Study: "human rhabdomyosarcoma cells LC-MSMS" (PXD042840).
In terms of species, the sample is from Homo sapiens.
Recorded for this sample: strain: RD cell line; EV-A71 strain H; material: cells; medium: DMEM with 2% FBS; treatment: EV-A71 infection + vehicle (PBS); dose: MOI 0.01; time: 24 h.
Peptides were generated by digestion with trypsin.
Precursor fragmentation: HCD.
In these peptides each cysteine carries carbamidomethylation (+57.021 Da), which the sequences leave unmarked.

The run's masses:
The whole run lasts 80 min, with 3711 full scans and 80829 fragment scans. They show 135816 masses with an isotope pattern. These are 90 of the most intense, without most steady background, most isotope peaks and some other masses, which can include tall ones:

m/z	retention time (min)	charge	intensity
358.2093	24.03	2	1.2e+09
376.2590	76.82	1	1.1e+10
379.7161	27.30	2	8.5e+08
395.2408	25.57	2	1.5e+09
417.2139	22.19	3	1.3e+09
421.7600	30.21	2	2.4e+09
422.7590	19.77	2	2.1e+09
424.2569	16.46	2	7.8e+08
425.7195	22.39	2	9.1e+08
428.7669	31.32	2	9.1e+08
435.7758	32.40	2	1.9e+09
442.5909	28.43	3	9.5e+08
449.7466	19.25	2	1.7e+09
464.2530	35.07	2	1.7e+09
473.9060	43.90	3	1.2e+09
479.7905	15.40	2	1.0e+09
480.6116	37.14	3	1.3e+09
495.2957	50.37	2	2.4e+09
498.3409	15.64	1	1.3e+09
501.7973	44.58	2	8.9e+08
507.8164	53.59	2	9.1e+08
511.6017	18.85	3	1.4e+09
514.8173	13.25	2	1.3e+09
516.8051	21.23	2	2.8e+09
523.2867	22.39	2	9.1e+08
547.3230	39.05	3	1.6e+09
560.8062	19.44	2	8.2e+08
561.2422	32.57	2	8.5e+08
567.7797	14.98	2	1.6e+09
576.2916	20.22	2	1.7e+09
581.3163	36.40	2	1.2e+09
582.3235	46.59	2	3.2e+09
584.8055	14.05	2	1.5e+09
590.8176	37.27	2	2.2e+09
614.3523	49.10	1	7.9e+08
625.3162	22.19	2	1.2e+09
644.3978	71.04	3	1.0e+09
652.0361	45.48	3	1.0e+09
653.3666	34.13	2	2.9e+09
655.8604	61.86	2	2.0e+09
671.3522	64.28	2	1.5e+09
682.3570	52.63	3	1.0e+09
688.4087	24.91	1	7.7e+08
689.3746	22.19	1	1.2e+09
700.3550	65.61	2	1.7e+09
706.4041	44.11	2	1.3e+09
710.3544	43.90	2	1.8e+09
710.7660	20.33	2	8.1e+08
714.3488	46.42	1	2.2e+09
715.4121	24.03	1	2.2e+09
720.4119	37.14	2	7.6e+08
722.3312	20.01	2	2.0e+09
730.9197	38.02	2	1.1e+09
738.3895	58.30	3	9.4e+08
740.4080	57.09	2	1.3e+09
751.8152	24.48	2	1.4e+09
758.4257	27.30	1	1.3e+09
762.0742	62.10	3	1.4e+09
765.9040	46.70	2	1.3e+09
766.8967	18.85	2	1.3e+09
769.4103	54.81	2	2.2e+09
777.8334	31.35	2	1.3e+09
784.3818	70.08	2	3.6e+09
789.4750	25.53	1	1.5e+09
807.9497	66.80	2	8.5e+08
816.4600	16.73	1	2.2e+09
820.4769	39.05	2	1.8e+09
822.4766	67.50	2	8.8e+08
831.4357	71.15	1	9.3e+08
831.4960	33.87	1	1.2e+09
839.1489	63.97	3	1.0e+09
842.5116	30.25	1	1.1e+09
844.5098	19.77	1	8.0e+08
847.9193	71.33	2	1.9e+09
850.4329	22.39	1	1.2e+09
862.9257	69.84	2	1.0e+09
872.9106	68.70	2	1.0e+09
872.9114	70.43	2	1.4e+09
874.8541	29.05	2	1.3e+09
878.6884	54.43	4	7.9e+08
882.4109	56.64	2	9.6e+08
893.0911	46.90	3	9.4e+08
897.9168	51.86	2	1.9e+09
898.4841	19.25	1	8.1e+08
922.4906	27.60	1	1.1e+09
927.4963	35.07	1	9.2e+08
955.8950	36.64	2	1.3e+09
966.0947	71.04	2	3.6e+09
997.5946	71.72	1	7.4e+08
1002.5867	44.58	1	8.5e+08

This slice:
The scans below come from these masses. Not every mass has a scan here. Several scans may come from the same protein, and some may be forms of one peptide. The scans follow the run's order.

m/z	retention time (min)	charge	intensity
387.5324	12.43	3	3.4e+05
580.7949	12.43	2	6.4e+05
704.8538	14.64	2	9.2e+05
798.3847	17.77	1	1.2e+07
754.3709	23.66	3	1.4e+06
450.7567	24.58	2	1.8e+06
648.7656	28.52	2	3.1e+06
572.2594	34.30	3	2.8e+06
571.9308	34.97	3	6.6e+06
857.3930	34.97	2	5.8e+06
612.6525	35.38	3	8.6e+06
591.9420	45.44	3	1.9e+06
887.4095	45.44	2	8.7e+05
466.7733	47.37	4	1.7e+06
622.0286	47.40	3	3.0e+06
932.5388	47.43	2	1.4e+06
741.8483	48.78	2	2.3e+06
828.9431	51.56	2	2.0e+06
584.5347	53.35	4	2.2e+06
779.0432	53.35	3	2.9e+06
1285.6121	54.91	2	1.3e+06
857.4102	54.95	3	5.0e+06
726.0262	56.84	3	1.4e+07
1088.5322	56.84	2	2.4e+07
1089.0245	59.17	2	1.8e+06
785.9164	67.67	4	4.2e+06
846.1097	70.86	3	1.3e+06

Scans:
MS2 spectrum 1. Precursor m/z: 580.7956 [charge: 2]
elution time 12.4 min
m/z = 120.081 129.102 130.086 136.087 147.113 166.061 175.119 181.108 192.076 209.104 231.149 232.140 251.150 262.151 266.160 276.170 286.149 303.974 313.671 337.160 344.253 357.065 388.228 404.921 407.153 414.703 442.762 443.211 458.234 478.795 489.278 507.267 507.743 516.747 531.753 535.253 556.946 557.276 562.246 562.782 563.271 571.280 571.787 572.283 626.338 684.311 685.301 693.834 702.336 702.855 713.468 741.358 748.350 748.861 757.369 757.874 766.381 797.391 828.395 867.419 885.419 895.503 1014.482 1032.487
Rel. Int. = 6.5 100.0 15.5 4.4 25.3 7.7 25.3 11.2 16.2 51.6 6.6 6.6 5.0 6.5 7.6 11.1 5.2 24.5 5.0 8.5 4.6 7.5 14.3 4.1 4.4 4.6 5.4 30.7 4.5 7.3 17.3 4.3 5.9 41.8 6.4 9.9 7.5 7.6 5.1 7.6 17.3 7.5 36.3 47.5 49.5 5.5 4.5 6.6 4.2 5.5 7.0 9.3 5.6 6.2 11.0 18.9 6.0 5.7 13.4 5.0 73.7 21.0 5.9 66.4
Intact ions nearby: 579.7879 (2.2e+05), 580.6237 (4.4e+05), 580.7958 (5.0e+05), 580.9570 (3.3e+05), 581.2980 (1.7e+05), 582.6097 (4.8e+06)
Leading candidate: KFGSDHTGVGR
Probability: 99%
From: Shiftless antiviral inhibitor of ribosomal frameshifting protein (SHFL, Q9NUL5)
Annotation: 120.081 (imm. F) | 175.119 (y1) | 232.140 (y2) | 276.170 (b2) | 313.671 (y6++) | 388.228 (y4) | 407.153 (internal-FGSD) | 414.703 (y8++) | 443.211 (y9++) | 489.278 (y5) | 507.743 (y10-H2O++) | 516.747 (y10++) | 535.253 (b5) | 571.787 (precursor-H2O++) | 572.283 (precursor-NH3++) | 626.338 (y6) | 741.358 (y7) | 828.395 (y8) | 885.419 (y9) | 1014.482 (y10-H2O) | 1032.487 (y10)

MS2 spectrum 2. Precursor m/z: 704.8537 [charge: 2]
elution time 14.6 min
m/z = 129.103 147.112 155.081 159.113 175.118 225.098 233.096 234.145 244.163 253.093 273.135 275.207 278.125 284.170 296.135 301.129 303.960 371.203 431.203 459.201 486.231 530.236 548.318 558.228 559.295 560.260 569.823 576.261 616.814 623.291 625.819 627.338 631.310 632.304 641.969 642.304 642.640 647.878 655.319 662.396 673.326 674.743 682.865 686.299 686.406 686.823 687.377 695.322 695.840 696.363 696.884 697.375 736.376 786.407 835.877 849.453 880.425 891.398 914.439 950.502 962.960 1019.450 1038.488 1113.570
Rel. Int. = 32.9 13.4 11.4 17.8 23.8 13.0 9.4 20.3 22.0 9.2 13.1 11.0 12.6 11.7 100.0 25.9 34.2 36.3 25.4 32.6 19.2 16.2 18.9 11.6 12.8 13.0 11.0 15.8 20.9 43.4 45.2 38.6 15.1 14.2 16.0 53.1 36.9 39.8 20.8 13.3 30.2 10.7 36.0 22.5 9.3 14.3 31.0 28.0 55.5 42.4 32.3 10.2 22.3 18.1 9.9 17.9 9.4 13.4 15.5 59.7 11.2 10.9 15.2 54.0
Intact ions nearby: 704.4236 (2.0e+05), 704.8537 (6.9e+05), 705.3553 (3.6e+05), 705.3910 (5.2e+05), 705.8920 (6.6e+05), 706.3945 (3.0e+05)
Leading candidate: TGHYTLIHDHSK
Probability: 99%
From: Prolyl 3-hydroxylase OGFOD1 (OGFOD1, Q8N543)
Annotation: 129.103 (y1-H2O) | 147.112 (y1) | 225.098 (internal-HS) | 234.145 (y2) | 253.093 (internal-HD) | 273.135 (internal-HY-CO) | 278.125 (b3-H2O) | 296.135 (b3) | 301.129 (internal-HY) | 371.203 (y3) | 431.203 (a4) | 459.201 (b4) | 486.231 (y4) | 616.814 (y10-H2O++) | 623.291 (y5) | 625.819 (y10++) | 655.319 (b6-H2O) | 673.326 (b6) | 695.840 (precursor-H2O++) | 736.376 (y6) | 786.407 (b7) | 849.453 (y7) | 950.502 (y8) | 1038.488 (b9) | 1113.570 (y9)

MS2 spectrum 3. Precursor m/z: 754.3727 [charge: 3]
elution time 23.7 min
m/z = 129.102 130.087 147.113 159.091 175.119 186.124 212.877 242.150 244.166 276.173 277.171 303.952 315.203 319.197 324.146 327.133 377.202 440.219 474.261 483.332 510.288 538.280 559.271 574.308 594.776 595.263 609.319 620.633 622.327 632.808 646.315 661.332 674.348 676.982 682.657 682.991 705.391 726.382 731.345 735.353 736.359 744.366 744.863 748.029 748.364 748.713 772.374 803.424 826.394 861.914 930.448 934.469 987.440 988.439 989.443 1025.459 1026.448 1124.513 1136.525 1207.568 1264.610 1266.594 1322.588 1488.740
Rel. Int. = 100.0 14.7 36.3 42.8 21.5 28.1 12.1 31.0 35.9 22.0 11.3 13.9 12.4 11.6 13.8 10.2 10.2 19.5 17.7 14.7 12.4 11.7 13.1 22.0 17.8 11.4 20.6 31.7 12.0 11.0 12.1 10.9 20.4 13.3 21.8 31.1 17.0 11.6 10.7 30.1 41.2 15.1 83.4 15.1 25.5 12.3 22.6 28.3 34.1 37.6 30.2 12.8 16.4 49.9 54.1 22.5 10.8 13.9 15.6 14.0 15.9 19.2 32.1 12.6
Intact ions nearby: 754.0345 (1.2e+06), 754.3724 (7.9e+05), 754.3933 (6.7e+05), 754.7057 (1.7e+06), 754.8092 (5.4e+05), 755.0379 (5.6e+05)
Leading candidate: LTWHAYPEDAENKEKETAK via the M+1 peak
Probability: 99%
From: Chromobox protein homolog 5 (CBX5, P45973)
Annotation: 129.102 (y1-H2O) | 130.087 (y1-NH3) | 147.113 (y1) | 159.091 (imm. W) | 319.197 (y3) | 474.261 (y8++) | 538.280 (b4) | 574.308 (y10++) | 609.319 (b5) | 620.633 (y16+++) | 682.657 (y17+++) | 682.991 (y17+++ M+1) | 705.391 (y6) | 736.359 (y13-NH3++) | 744.863 (y13++) | 748.029 (precursor-H2O+++) | 748.364 (precursor-NH3+++) | 772.374 (b6) | 826.394 (y14++) | 861.914 (y15++) | 930.448 (y16++) | 1488.740 (y13)

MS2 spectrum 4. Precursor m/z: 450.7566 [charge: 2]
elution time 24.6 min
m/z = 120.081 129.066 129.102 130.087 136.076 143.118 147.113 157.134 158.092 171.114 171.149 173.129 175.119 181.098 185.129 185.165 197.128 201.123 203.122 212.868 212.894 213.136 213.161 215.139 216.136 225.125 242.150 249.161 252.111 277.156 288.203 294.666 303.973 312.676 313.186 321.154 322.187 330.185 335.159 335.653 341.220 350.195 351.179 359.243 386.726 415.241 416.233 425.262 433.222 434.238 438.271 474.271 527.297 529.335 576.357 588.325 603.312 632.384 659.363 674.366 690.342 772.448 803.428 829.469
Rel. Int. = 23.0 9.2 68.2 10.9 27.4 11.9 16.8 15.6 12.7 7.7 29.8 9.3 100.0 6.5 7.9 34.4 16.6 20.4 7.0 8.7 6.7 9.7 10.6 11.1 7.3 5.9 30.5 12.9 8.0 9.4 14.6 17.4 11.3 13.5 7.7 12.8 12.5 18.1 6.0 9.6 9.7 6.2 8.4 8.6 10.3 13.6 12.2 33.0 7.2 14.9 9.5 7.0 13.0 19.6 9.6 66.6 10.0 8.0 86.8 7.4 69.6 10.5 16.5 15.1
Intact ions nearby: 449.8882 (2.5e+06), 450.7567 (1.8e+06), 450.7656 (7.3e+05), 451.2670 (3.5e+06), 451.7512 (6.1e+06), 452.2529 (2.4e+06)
Leading candidate: AGLAYHLR
Probability: 99%
From: Zinc finger protein 512 (ZNF512, Q96ME7)
Annotation: 129.066 (b2) | 136.076 (imm. Y) | 143.118 (internal-GL-CO) | 157.134 (internal-LA-CO) | 158.092 (y1-NH3) | 171.114 (internal-GL) | 175.119 (y1) | 185.129 (internal-LA) | 242.150 (b3) | 288.203 (y2) | 294.666 (y4++) | 313.186 (b4) | 330.185 (y5++) | 386.726 (y6++) | 415.241 (y7++) | 425.262 (y3) | 588.325 (y4) | 659.363 (y5) | 772.448 (y6) | 829.469 (y7)

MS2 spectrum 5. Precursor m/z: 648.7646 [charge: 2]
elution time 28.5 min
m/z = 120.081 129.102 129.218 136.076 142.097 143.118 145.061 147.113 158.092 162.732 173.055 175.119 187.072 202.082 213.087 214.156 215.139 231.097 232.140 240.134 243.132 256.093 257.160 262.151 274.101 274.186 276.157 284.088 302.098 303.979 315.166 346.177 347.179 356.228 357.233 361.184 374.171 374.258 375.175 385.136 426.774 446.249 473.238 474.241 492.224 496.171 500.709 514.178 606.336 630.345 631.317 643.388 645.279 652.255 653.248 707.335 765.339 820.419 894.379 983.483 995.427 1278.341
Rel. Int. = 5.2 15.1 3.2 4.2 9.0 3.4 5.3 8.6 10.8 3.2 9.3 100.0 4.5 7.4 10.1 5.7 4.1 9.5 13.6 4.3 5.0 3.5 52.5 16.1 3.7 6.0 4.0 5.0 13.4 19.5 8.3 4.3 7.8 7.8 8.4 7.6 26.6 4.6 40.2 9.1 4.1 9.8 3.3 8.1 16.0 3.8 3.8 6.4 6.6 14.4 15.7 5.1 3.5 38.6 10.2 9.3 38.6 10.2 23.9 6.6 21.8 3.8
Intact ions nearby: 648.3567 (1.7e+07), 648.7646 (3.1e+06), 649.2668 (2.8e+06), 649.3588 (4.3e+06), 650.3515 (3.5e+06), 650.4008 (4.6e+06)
Leading candidate: N[Deamidated]GETELCMEGR
Probability: 99%
From: Activator of 90 kDa heat shock protein ATPase homolog 1 (AHSA1, O95433)
Annotation: 145.061 (a2) | 158.092 (y1-NH3) | 173.055 (b2) | 175.119 (y1) | 187.072 (internal-GE) | 213.087 (internal-ET-H2O) | 215.139 (internal-EL-CO) | 231.097 (internal-ET) | 232.140 (y2) | 243.132 (internal-EL) | 274.101 (a3) | 284.088 (b3-H2O) | 302.098 (b3) | 361.184 (y3) | 374.171 (y6-H2O++) | 385.136 (b4-H2O) | 492.224 (y4) | 514.178 (b5-H2O) | 645.279 (b6) | 652.255 (y5) | 765.339 (y6) | 894.379 (y7) | 995.427 (y8)

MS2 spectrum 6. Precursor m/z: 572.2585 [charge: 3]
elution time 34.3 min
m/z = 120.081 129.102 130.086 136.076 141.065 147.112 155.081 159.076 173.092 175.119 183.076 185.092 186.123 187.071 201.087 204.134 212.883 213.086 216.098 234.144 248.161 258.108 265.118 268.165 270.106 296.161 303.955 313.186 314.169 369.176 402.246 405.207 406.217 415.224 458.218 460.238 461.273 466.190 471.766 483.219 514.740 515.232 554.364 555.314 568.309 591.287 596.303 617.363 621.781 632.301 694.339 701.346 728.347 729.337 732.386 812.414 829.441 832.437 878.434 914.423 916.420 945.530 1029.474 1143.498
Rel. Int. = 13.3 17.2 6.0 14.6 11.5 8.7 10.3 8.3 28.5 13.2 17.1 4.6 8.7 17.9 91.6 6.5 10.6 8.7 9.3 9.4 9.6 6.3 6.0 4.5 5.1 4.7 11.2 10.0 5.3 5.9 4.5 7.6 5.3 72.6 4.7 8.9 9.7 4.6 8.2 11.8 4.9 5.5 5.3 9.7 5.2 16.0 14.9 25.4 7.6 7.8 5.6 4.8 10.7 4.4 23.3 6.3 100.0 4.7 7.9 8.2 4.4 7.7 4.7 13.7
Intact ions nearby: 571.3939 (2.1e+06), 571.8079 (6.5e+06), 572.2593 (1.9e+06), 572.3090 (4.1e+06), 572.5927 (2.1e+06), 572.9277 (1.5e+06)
Leading candidate: ADATNVN[Deamidated]NWHWTER
Probability: 55%
Close rivals: ADATNVNN[Deamidated]WHWTER [35%]
The site of the modification is ambiguous.
From: Activator of 90 kDa heat shock protein ATPase homolog 1 (AHSA1, O95433)
Annotation for the leading candidate: 159.076 (a2) | 175.119 (y1) | 187.071 (b2) | 258.108 (b3) | 405.207 (y3) | 514.740 (y7++) | 591.287 (y4) | 621.781 (y9++) | 728.347 (y5) | 729.337 (y11++) | 914.423 (y6) | 1143.498 (y8)

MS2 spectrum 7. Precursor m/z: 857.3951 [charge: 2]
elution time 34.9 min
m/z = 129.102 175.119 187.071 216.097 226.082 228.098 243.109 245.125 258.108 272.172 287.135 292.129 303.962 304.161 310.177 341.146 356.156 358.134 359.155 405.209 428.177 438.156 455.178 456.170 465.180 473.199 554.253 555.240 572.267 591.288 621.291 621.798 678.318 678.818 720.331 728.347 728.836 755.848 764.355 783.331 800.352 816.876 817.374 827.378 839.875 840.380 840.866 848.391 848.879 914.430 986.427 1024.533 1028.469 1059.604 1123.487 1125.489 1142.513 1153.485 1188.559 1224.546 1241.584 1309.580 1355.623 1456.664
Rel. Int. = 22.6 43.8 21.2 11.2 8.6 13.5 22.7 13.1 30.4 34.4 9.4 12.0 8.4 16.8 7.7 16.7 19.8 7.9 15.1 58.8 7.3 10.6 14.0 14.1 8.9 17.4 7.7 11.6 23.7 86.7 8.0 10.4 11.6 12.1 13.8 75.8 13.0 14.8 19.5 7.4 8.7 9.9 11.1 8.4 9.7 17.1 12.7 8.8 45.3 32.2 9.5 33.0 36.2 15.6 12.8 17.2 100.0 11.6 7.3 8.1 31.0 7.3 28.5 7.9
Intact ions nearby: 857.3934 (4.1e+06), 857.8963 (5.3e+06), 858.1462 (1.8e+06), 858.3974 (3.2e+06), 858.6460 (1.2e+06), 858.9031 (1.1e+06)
Leading candidate: ADATNVNNWHWTER
Probability: 99%
From: Activator of 90 kDa heat shock protein ATPase homolog 1 (AHSA1, O95433)
Annotation: 175.119 (y1) | 187.071 (b2) | 216.097 (internal-TN) | 258.108 (b3) | 287.135 (y2-NH3) | 304.161 (y2) | 341.146 (b4-H2O) | 359.155 (b4) | 405.209 (y3) | 456.170 (b5-NH3) | 473.199 (b5) | 554.253 (b6-H2O) | 555.240 (b6-NH3) | 572.267 (b6) | 591.288 (y4) | 621.291 (y9++) | 621.798 (y9++ M+1) | 678.318 (y10++) | 678.818 (y10++ M+1) | 720.331 (y11-NH3++) | 728.347 (y5) | 728.836 (y11++) | 755.848 (y12-NH3++) | 764.355 (y12++) | 783.331 (b8-NH3) | 800.352 (b8) | 848.391 (precursor-H2O++) | 848.879 (precursor-NH3++) | 914.430 (y6) | 986.427 (b9) | 1028.469 (y7) | 1123.487 (b10) | 1125.489 (y8-NH3) | 1142.513 (y8) | 1224.546 (y9-NH3) | 1241.584 (y9) | 1309.580 (b11) | 1355.623 (y10) | 1456.664 (y11)

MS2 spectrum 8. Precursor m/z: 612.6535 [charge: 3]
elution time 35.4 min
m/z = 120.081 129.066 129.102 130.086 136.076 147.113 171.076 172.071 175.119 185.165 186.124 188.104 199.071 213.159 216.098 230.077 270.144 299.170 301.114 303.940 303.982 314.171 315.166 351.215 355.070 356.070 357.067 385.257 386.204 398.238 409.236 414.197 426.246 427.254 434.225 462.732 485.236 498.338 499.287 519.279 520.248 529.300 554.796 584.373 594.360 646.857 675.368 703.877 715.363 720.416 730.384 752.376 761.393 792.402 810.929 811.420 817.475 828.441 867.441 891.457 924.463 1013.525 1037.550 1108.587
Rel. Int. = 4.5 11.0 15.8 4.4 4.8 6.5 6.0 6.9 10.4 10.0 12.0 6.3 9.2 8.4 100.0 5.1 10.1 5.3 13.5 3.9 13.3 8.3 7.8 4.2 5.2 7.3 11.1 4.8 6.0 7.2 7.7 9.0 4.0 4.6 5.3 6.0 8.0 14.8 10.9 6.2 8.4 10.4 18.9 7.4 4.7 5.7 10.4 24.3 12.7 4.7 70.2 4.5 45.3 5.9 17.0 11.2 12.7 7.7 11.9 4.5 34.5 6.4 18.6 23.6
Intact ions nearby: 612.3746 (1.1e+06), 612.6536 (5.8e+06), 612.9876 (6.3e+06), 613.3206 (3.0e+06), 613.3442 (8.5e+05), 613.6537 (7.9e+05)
Leading candidate: no confident match

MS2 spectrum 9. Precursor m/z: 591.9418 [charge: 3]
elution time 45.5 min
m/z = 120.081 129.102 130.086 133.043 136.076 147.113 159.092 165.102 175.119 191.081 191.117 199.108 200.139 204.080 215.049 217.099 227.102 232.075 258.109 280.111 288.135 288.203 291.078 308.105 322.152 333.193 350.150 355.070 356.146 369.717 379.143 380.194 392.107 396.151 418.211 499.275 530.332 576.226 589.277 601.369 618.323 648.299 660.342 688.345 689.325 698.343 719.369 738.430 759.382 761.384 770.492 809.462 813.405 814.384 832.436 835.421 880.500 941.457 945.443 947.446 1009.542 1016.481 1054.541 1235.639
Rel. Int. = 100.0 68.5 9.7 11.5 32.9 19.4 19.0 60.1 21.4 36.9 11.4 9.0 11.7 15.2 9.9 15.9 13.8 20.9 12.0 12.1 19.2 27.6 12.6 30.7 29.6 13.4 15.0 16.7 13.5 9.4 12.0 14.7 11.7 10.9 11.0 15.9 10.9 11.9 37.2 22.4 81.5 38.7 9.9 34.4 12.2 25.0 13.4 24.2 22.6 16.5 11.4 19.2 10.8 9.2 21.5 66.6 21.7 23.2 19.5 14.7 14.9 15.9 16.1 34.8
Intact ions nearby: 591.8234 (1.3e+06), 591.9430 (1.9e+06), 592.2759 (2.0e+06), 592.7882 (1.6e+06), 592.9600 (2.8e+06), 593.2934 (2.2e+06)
Leading candidate: FCACPEEAAHALELR
Probability: 99%
From: Serine--tRNA ligase, mitochondrial (SARS2, Q9NP81)
Annotation: 120.081 (imm. F) | 133.043 (imm. C(cam)) | 175.119 (y1) | 280.111 (a2) | 288.203 (y2) | 308.105 (b2) | 356.146 (internal-PEE) | 369.717 (y6++) | 379.143 (b3) | 392.107 (internal-CAC) | 530.332 (y4) | 601.369 (y5) | 618.323 (y11++) | 698.343 (y12++) | 738.430 (y6) | 809.462 (y7) | 880.500 (y8) | 1009.542 (y9) | 1235.639 (y11)

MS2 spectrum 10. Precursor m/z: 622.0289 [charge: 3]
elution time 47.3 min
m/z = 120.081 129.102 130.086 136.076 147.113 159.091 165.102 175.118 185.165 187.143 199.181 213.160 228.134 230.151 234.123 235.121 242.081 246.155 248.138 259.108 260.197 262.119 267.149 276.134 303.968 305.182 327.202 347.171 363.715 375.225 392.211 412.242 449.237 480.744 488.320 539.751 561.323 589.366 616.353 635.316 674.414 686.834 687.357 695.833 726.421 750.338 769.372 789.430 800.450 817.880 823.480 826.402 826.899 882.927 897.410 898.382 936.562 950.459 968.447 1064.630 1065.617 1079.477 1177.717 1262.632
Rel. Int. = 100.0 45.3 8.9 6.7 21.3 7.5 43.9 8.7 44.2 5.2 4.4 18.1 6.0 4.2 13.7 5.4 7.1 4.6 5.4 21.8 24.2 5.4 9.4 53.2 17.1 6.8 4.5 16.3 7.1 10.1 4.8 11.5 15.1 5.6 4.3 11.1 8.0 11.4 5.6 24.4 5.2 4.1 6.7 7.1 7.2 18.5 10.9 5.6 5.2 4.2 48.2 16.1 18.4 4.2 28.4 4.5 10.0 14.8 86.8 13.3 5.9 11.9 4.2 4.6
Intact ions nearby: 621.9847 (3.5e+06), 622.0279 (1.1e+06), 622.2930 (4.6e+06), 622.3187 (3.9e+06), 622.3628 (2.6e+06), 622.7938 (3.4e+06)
Leading candidate: KTTIENIQLPHTLLSR
Probability: 99%
From: DNA replication licensing factor MCM4 (MCM4, P33991)
Annotation: 175.118 (y1) | 230.151 (b2) | 363.715 (y6++) | 392.211 (b7-NH3++) | 412.242 (y7++) | 488.320 (y4) | 561.323 (b10-NH3++) | 589.366 (y5) | 616.353 (precursor-NH3+++) | 687.357 (b6) | 726.421 (y6) | 800.450 (b7) | 823.480 (y7) | 936.562 (y8) | 1064.630 (y9) | 1177.717 (y10)
Likely also present: FQAFDWGSSAK, 2+, precursor 622.29. Ions: 147.113 (y1) | 276.134 (b2) | 305.182 (y3) | 347.171 (b3) | 449.237 (y5) | 635.316 (y6) | 750.338 (y7) | 897.410 (y8) | 968.447 (y9)

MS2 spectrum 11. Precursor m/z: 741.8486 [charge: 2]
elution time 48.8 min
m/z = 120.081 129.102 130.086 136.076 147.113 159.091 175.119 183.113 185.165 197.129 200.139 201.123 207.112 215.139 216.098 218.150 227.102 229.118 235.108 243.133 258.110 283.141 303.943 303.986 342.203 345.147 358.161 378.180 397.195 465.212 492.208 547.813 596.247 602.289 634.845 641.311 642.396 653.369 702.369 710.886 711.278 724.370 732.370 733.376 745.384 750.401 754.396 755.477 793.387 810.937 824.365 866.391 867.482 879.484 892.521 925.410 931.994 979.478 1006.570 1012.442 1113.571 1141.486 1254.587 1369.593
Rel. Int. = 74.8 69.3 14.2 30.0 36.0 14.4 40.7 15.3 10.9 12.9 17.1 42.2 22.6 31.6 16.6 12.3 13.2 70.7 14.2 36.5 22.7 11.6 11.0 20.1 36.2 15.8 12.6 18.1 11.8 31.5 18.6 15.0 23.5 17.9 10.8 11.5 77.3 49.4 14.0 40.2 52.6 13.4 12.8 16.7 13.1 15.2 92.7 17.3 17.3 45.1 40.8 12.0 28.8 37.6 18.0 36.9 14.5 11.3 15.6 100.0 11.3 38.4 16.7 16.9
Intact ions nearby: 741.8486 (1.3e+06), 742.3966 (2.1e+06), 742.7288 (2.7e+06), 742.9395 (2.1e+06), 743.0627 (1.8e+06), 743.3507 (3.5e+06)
Leading candidate: IDLESTIDMSCAK
Probability: 99%
From: Prolyl 3-hydroxylase OGFOD1 (OGFOD1, Q8N543)
Annotation: 129.102 (y1-H2O) | 130.086 (y1-NH3) | 147.113 (y1) | 200.139 (y2-H2O) | 201.123 (a2) | 218.150 (y2) | 229.118 (b2) | 342.203 (b3) | 358.161 (internal-DLE) | 378.180 (y3) | 465.212 (y4) | 596.247 (y5) | 641.311 (b6-H2O) | 711.278 (y6) | 754.396 (b7-H2O) | 824.365 (y7) | 925.410 (y8) | 1012.442 (y9) | 1141.486 (y10) | 1369.593 (y12)

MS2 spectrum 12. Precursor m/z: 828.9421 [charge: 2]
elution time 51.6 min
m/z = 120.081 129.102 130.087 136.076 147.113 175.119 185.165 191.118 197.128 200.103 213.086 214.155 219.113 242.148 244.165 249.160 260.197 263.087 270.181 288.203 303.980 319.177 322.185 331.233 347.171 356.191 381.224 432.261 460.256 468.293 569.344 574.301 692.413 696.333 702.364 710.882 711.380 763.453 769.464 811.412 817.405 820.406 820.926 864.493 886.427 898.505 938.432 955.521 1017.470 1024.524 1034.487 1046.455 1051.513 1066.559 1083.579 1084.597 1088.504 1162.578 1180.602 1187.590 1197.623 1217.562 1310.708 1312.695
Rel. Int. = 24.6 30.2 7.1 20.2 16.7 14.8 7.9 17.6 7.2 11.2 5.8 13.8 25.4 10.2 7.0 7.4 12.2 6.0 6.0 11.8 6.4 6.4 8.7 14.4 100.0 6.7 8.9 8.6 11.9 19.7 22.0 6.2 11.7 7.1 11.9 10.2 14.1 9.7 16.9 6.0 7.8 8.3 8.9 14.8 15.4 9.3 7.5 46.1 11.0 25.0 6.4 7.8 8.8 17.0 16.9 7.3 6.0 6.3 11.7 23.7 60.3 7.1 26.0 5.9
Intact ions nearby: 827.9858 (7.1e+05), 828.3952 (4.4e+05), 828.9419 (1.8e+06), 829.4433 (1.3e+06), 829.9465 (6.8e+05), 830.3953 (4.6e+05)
Leading candidate: FAQINQGESITHALK
Probability: 99%
From: Adenylyl cyclase-associated protein 1 (CAP1, Q01518)
Annotation: 120.081 (imm. F) | 129.102 (y1-H2O) | 130.087 (y1-NH3) | 147.113 (y1) | 191.118 (a2) | 200.103 (internal-AQ) | 214.155 (internal-QI-CO) | 219.113 (b2) | 242.148 (internal-QI) | 260.197 (y2) | 319.177 (a3) | 322.185 (internal-HAL) | 331.233 (y3) | 347.171 (b3) | 356.191 (internal-QIN) | 432.261 (a4) | 460.256 (b4) | 468.293 (y4) | 569.344 (y5) | 574.301 (b5) | 702.364 (b6) | 710.882 (y13-H2O++) | 711.380 (y13-NH3++) | 769.464 (y7) | 898.505 (y8) | 955.521 (y9) | 1066.559 (y10-NH3) | 1083.579 (y10) | 1180.602 (y11-NH3) | 1197.623 (y11) | 1310.708 (y12)

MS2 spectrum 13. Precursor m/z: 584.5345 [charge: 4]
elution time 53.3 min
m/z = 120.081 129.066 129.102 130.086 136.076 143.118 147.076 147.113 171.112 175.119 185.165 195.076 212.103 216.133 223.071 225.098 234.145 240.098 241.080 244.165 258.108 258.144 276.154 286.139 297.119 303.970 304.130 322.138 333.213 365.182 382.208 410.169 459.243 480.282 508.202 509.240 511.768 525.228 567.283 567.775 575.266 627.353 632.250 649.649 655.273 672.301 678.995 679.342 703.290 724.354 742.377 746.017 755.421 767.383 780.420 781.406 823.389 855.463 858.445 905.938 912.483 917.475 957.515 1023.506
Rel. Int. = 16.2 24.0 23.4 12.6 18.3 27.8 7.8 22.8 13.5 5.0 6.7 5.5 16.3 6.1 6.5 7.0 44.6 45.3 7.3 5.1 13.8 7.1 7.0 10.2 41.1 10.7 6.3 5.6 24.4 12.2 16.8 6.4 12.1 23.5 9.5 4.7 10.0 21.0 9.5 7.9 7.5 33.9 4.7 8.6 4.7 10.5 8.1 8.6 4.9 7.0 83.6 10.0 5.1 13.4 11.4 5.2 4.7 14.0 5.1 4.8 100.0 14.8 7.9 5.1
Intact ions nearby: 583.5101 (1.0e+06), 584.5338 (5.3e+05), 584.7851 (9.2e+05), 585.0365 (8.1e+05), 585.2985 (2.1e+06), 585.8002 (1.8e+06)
Leading candidate: VAMSHFEPNEYIHYDLLEK
Probability: 90%
From: Aconitate hydratase, mitochondrial (ACO2, Q99798)
Annotation: 120.081 (imm. F) | 129.102 (y1-H2O) | 130.086 (y1-NH3) | 136.076 (imm. Y) | 143.118 (a2) | 147.113 (y1) | 171.112 (b2) | 258.144 (y2-H2O) | 276.154 (y2) | 459.243 (y7++) | 649.649 (y15+++) | 746.017 (y18+++) | 767.383 (y12++) | 780.420 (y6) | 823.389 (y13-NH3++) | 917.475 (y7)

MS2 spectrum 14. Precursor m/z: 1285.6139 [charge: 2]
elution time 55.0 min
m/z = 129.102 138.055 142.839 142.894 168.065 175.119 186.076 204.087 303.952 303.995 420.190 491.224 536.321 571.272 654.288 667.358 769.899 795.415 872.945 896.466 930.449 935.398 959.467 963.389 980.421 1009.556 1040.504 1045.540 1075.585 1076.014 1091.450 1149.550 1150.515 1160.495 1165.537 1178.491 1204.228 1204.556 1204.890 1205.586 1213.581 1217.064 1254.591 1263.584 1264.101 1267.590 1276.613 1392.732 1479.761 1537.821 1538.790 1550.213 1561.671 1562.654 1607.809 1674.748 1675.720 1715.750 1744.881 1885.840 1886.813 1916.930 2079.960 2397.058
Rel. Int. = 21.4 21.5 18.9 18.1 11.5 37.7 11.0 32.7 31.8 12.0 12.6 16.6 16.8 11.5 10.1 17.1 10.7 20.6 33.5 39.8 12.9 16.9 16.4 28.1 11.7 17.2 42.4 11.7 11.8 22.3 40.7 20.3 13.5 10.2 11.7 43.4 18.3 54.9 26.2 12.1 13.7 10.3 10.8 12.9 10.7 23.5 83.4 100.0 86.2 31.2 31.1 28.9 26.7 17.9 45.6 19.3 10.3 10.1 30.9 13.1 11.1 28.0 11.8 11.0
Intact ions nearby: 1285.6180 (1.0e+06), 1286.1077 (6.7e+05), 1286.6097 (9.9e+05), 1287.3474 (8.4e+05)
Leading candidate: GSQFAYGDHQSPNTAITQMTFLR
Probability: 99%
From: Collagen alpha-2(V) chain (COL5A2, P05997)
Annotation: 175.119 (y1) | 420.190 (b4) | 491.224 (b5) | 536.321 (y4) | 654.288 (b6) | 667.358 (y5) | 795.415 (y6) | 872.945 (y15++) | 896.466 (y7) | 930.449 (y16++) | 935.398 (a9) | 963.389 (b9) | 1009.556 (y8) | 1040.504 (y18++) | 1076.014 (y19++) | 1091.450 (b10) | 1149.550 (y20++) | 1178.491 (b11) | 1213.581 (y21++) | 1276.613 (precursor-H2O++) | 1392.732 (y12) | 1479.761 (y13) | 1561.671 (b15) | 1607.809 (y14) | 1674.748 (b16) | 1744.881 (y15) | 1885.840 (b18-H2O) | 1886.813 (b18-NH3) | 1916.930 (y17) | 2079.960 (y18)

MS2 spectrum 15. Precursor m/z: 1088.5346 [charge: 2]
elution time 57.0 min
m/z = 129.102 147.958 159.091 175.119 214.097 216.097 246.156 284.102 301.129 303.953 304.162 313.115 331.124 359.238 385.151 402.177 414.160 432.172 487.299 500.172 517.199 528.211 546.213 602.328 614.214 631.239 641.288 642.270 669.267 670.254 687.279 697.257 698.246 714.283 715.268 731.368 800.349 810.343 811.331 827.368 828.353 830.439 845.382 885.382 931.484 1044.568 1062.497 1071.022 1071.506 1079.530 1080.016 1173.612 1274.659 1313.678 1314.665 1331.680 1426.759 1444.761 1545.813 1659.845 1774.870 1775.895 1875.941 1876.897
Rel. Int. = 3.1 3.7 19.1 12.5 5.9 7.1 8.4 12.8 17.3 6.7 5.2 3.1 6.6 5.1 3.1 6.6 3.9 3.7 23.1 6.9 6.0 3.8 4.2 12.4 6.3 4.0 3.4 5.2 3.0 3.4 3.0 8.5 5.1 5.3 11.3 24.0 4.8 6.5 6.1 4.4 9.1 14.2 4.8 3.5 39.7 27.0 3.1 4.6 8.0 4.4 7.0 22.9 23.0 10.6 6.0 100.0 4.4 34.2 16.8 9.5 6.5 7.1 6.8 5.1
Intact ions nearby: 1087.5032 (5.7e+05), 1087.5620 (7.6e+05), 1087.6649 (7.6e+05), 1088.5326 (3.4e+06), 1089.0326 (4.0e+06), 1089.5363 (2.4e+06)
Leading candidate: WNTDNTLGTEITVEDQLAR
Probability: 99%
From: Non-selective voltage-gated ion channel VDAC1 (VDAC1, P21796)
Annotation: 159.091 (imm. W) | 175.119 (y1) | 216.097 (internal-NT) | 246.156 (y2) | 284.102 (b2-NH3) | 301.129 (b2) | 313.115 (internal-NTD-H2O) | 331.124 (internal-NTD) | 359.238 (y3) | 385.151 (b3-NH3) | 402.177 (b3) | 432.172 (internal-TDNT) | 487.299 (y4) | 500.172 (b4-NH3) | 517.199 (b4) | 602.328 (y5) | 614.214 (b5-NH3) | 714.283 (b6-H2O) | 715.268 (b6-NH3) | 731.368 (y6) | 827.368 (b7-H2O) | 828.353 (b7-NH3) | 830.439 (y7) | 845.382 (b7) | 885.382 (b8-NH3) | 931.484 (y8) | 1044.568 (y9) | 1079.530 (precursor-H2O++) | 1080.016 (precursor-NH3++) | 1173.612 (y10) | 1274.659 (y11) | 1313.678 (y12-H2O) | 1314.665 (y12-NH3) | 1331.680 (y12) | 1426.759 (y13-H2O) | 1444.761 (y13) | 1545.813 (y14) | 1659.845 (y15) | 1774.870 (y16) | 1875.941 (y17)

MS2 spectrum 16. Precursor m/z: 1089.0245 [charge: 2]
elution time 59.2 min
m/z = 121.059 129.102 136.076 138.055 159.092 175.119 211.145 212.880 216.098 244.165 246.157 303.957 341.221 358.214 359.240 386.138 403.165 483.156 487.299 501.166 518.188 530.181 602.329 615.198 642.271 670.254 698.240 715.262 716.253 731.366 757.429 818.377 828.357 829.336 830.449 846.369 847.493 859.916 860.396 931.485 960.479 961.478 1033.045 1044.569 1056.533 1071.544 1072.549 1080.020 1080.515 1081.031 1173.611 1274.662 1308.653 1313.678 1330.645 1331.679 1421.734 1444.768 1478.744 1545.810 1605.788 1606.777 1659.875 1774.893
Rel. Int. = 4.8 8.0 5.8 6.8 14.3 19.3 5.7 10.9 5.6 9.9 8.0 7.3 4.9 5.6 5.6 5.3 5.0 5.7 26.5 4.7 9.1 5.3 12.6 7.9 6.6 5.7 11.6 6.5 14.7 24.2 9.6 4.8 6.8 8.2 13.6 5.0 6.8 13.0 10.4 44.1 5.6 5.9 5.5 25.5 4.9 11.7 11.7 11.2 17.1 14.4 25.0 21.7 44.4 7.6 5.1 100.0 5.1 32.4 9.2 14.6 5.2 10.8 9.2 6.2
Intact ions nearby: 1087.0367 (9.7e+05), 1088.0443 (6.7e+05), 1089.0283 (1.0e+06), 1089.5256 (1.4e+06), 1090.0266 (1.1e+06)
Against scan 15, this peptide measures about 0.98 Da heavier. Shared peaks include that scan's y9, y10, y11, y12, y13, y14, y15 and y16. Moved by the same mass: scan 15's b3 to 403.165, b4 to 518.188, b7 to 846.369.
Leading candidate: WN[Deamidated]TDNTLGTEITVEDQLAR
Probability: 95%
From: Non-selective voltage-gated ion channel VDAC1 (VDAC1, P21796)
Annotation: 159.092 (imm. W) | 175.119 (y1) | 216.098 (internal-NT) | 246.157 (y2) | 359.240 (y3) | 386.138 (b3-NH3) | 403.165 (b3) | 487.299 (y4) | 501.166 (b4-NH3) | 518.188 (b4) | 602.329 (y5) | 615.198 (b5-NH3) | 715.262 (b6-H2O) | 716.253 (b6-NH3) | 731.366 (y6) | 828.357 (b7-H2O) | 829.336 (b7-NH3) | 846.369 (b7) | 931.485 (y8) | 1044.569 (y9) | 1080.020 (precursor-H2O++) | 1080.515 (precursor-NH3++) | 1173.611 (y10) | 1274.662 (y11) | 1313.678 (y12-H2O) | 1331.679 (y12) | 1444.768 (y13) | 1545.810 (y14) | 1659.875 (y15) | 1774.893 (y16)

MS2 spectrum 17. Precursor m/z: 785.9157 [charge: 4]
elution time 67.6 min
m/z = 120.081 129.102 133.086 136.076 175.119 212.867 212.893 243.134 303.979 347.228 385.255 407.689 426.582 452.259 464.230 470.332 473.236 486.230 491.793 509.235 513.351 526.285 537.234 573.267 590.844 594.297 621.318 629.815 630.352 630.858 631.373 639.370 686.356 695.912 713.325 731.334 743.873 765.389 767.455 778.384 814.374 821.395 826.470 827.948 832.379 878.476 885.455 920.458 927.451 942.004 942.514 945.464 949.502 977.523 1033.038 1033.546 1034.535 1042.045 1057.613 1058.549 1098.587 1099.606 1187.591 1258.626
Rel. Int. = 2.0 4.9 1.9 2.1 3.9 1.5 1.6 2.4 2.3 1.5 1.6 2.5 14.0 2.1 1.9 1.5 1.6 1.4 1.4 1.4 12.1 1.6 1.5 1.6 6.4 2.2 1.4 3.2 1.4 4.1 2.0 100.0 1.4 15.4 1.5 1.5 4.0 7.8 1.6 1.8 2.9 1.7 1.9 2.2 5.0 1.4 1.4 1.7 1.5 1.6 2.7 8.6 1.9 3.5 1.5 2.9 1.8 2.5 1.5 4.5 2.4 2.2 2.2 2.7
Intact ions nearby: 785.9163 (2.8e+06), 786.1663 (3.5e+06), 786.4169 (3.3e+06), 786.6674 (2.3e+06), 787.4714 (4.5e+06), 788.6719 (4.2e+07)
Leading candidate: SLEEEKAAVTEAVRALLANQDSGEVQQVR
Probability: 60%
Close rivals: anything else [40%]
From: a variant or close relative of Serine--tRNA ligase, mitochondrial (SARS2, Q9NP81), if the peptide is right
Annotation: 175.119 (y1) | 594.297 (b11++) | 629.815 (b12++) | 885.455 (y8-NH3) | 942.004 (y17++) | 942.514 (y17++ M+1) | 977.523 (y18++) | 1033.038 (y19-H2O++) | 1033.546 (y19-NH3++) | 1042.045 (y19++) | 1058.549 (b10) | 1187.591 (b11) | 1258.626 (b12)

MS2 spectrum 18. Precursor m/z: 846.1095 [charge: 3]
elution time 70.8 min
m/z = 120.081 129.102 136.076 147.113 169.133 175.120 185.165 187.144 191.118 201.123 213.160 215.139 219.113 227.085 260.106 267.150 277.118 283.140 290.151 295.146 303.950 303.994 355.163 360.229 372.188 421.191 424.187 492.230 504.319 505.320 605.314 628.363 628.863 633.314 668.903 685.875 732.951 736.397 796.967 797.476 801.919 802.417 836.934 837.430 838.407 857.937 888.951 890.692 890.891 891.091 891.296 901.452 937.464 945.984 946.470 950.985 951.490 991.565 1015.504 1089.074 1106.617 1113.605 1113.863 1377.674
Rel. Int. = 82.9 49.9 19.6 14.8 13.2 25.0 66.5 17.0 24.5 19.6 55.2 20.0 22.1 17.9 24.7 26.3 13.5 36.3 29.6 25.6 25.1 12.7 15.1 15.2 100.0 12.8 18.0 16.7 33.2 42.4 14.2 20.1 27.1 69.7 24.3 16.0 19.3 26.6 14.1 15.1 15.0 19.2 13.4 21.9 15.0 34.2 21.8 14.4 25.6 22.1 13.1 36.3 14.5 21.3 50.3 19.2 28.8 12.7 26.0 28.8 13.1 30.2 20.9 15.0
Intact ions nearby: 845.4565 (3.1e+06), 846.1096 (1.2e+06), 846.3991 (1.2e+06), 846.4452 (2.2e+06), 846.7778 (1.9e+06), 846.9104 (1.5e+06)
Leading candidate: LVFFEVSPVSFHQVSEVLSEEK
Probability: 90%
From: Prolyl 3-hydroxylase OGFOD1 (OGFOD1, Q8N543)
Annotation: 120.081 (imm. F) | 129.102 (y1-H2O) | 147.113 (y1) | 185.165 (a2) | 213.160 (b2) | 360.229 (b3) | 424.187 (internal-FFE) | 492.230 (y4) | 605.314 (y5) | 857.937 (y15++) | 901.452 (y16++) | 950.985 (y17++) | 951.490 (y17++ M+1) | 1015.504 (y18++)

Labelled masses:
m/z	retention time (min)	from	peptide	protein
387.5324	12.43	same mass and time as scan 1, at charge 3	KFGSDHTGVGR	SHFL
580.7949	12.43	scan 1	KFGSDHTGVGR	SHFL
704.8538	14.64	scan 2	TGHYTLIHDHSK	OGFOD1
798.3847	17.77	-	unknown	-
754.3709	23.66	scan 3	LTWHAYPEDAENKEKETAK via the M+1 peak	CBX5
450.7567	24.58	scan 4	AGLAYHLR	ZNF512
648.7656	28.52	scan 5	N[Deamidated]GETELCMEGR	AHSA1
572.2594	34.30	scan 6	ADATNVN[Deamidated]NWHWTER (site uncertain)	AHSA1
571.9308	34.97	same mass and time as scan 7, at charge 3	ADATNVNNWHWTER	AHSA1
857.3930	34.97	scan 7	ADATNVNNWHWTER	AHSA1
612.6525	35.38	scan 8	unknown	-
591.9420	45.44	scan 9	FCACPEEAAHALELR	SARS2
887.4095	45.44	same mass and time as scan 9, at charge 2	FCACPEEAAHALELR	SARS2
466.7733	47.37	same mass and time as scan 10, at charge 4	KTTIENIQLPHTLLSR	MCM4
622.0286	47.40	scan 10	KTTIENIQLPHTLLSR	MCM4
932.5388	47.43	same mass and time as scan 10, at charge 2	KTTIENIQLPHTLLSR	MCM4
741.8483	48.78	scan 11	IDLESTIDMSCAK	OGFOD1
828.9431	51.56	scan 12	FAQINQGESITHALK	CAP1
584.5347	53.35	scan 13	VAMSHFEPNEYIHYDLLEK	ACO2
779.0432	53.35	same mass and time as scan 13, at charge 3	VAMSHFEPNEYIHYDLLEK	ACO2
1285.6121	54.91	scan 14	GSQFAYGDHQSPNTAITQMTFLR	COL5A2
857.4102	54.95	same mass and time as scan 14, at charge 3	GSQFAYGDHQSPNTAITQMTFLR	COL5A2
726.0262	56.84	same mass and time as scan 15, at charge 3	WNTDNTLGTEITVEDQLAR	VDAC1
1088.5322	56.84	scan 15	WNTDNTLGTEITVEDQLAR	VDAC1
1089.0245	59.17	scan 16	WN[Deamidated]TDNTLGTEITVEDQLAR	VDAC1
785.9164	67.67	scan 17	SLEEEKAAVTEAVRALLANQDSGEVQQVR (uncertain)	a variant or close relative of SARS2, if the peptide is right
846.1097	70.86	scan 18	LVFFEVSPVSFHQVSEVLSEEK	OGFOD1

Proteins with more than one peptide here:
- Scans 2, 11 and 18: 3 peptides of Prolyl 3-hydroxylase OGFOD1 (OGFOD1, Q8N543). These scans cover residues 133-145, 207-228 and 444-455 of its 542 residues.
- Scans 5, 6 and 7: 2 peptides of Activator of 90 kDa heat shock protein ATPase homolog 1 (AHSA1, O95433). These scans cover residues 17-30 and 295-305 of its 338 residues.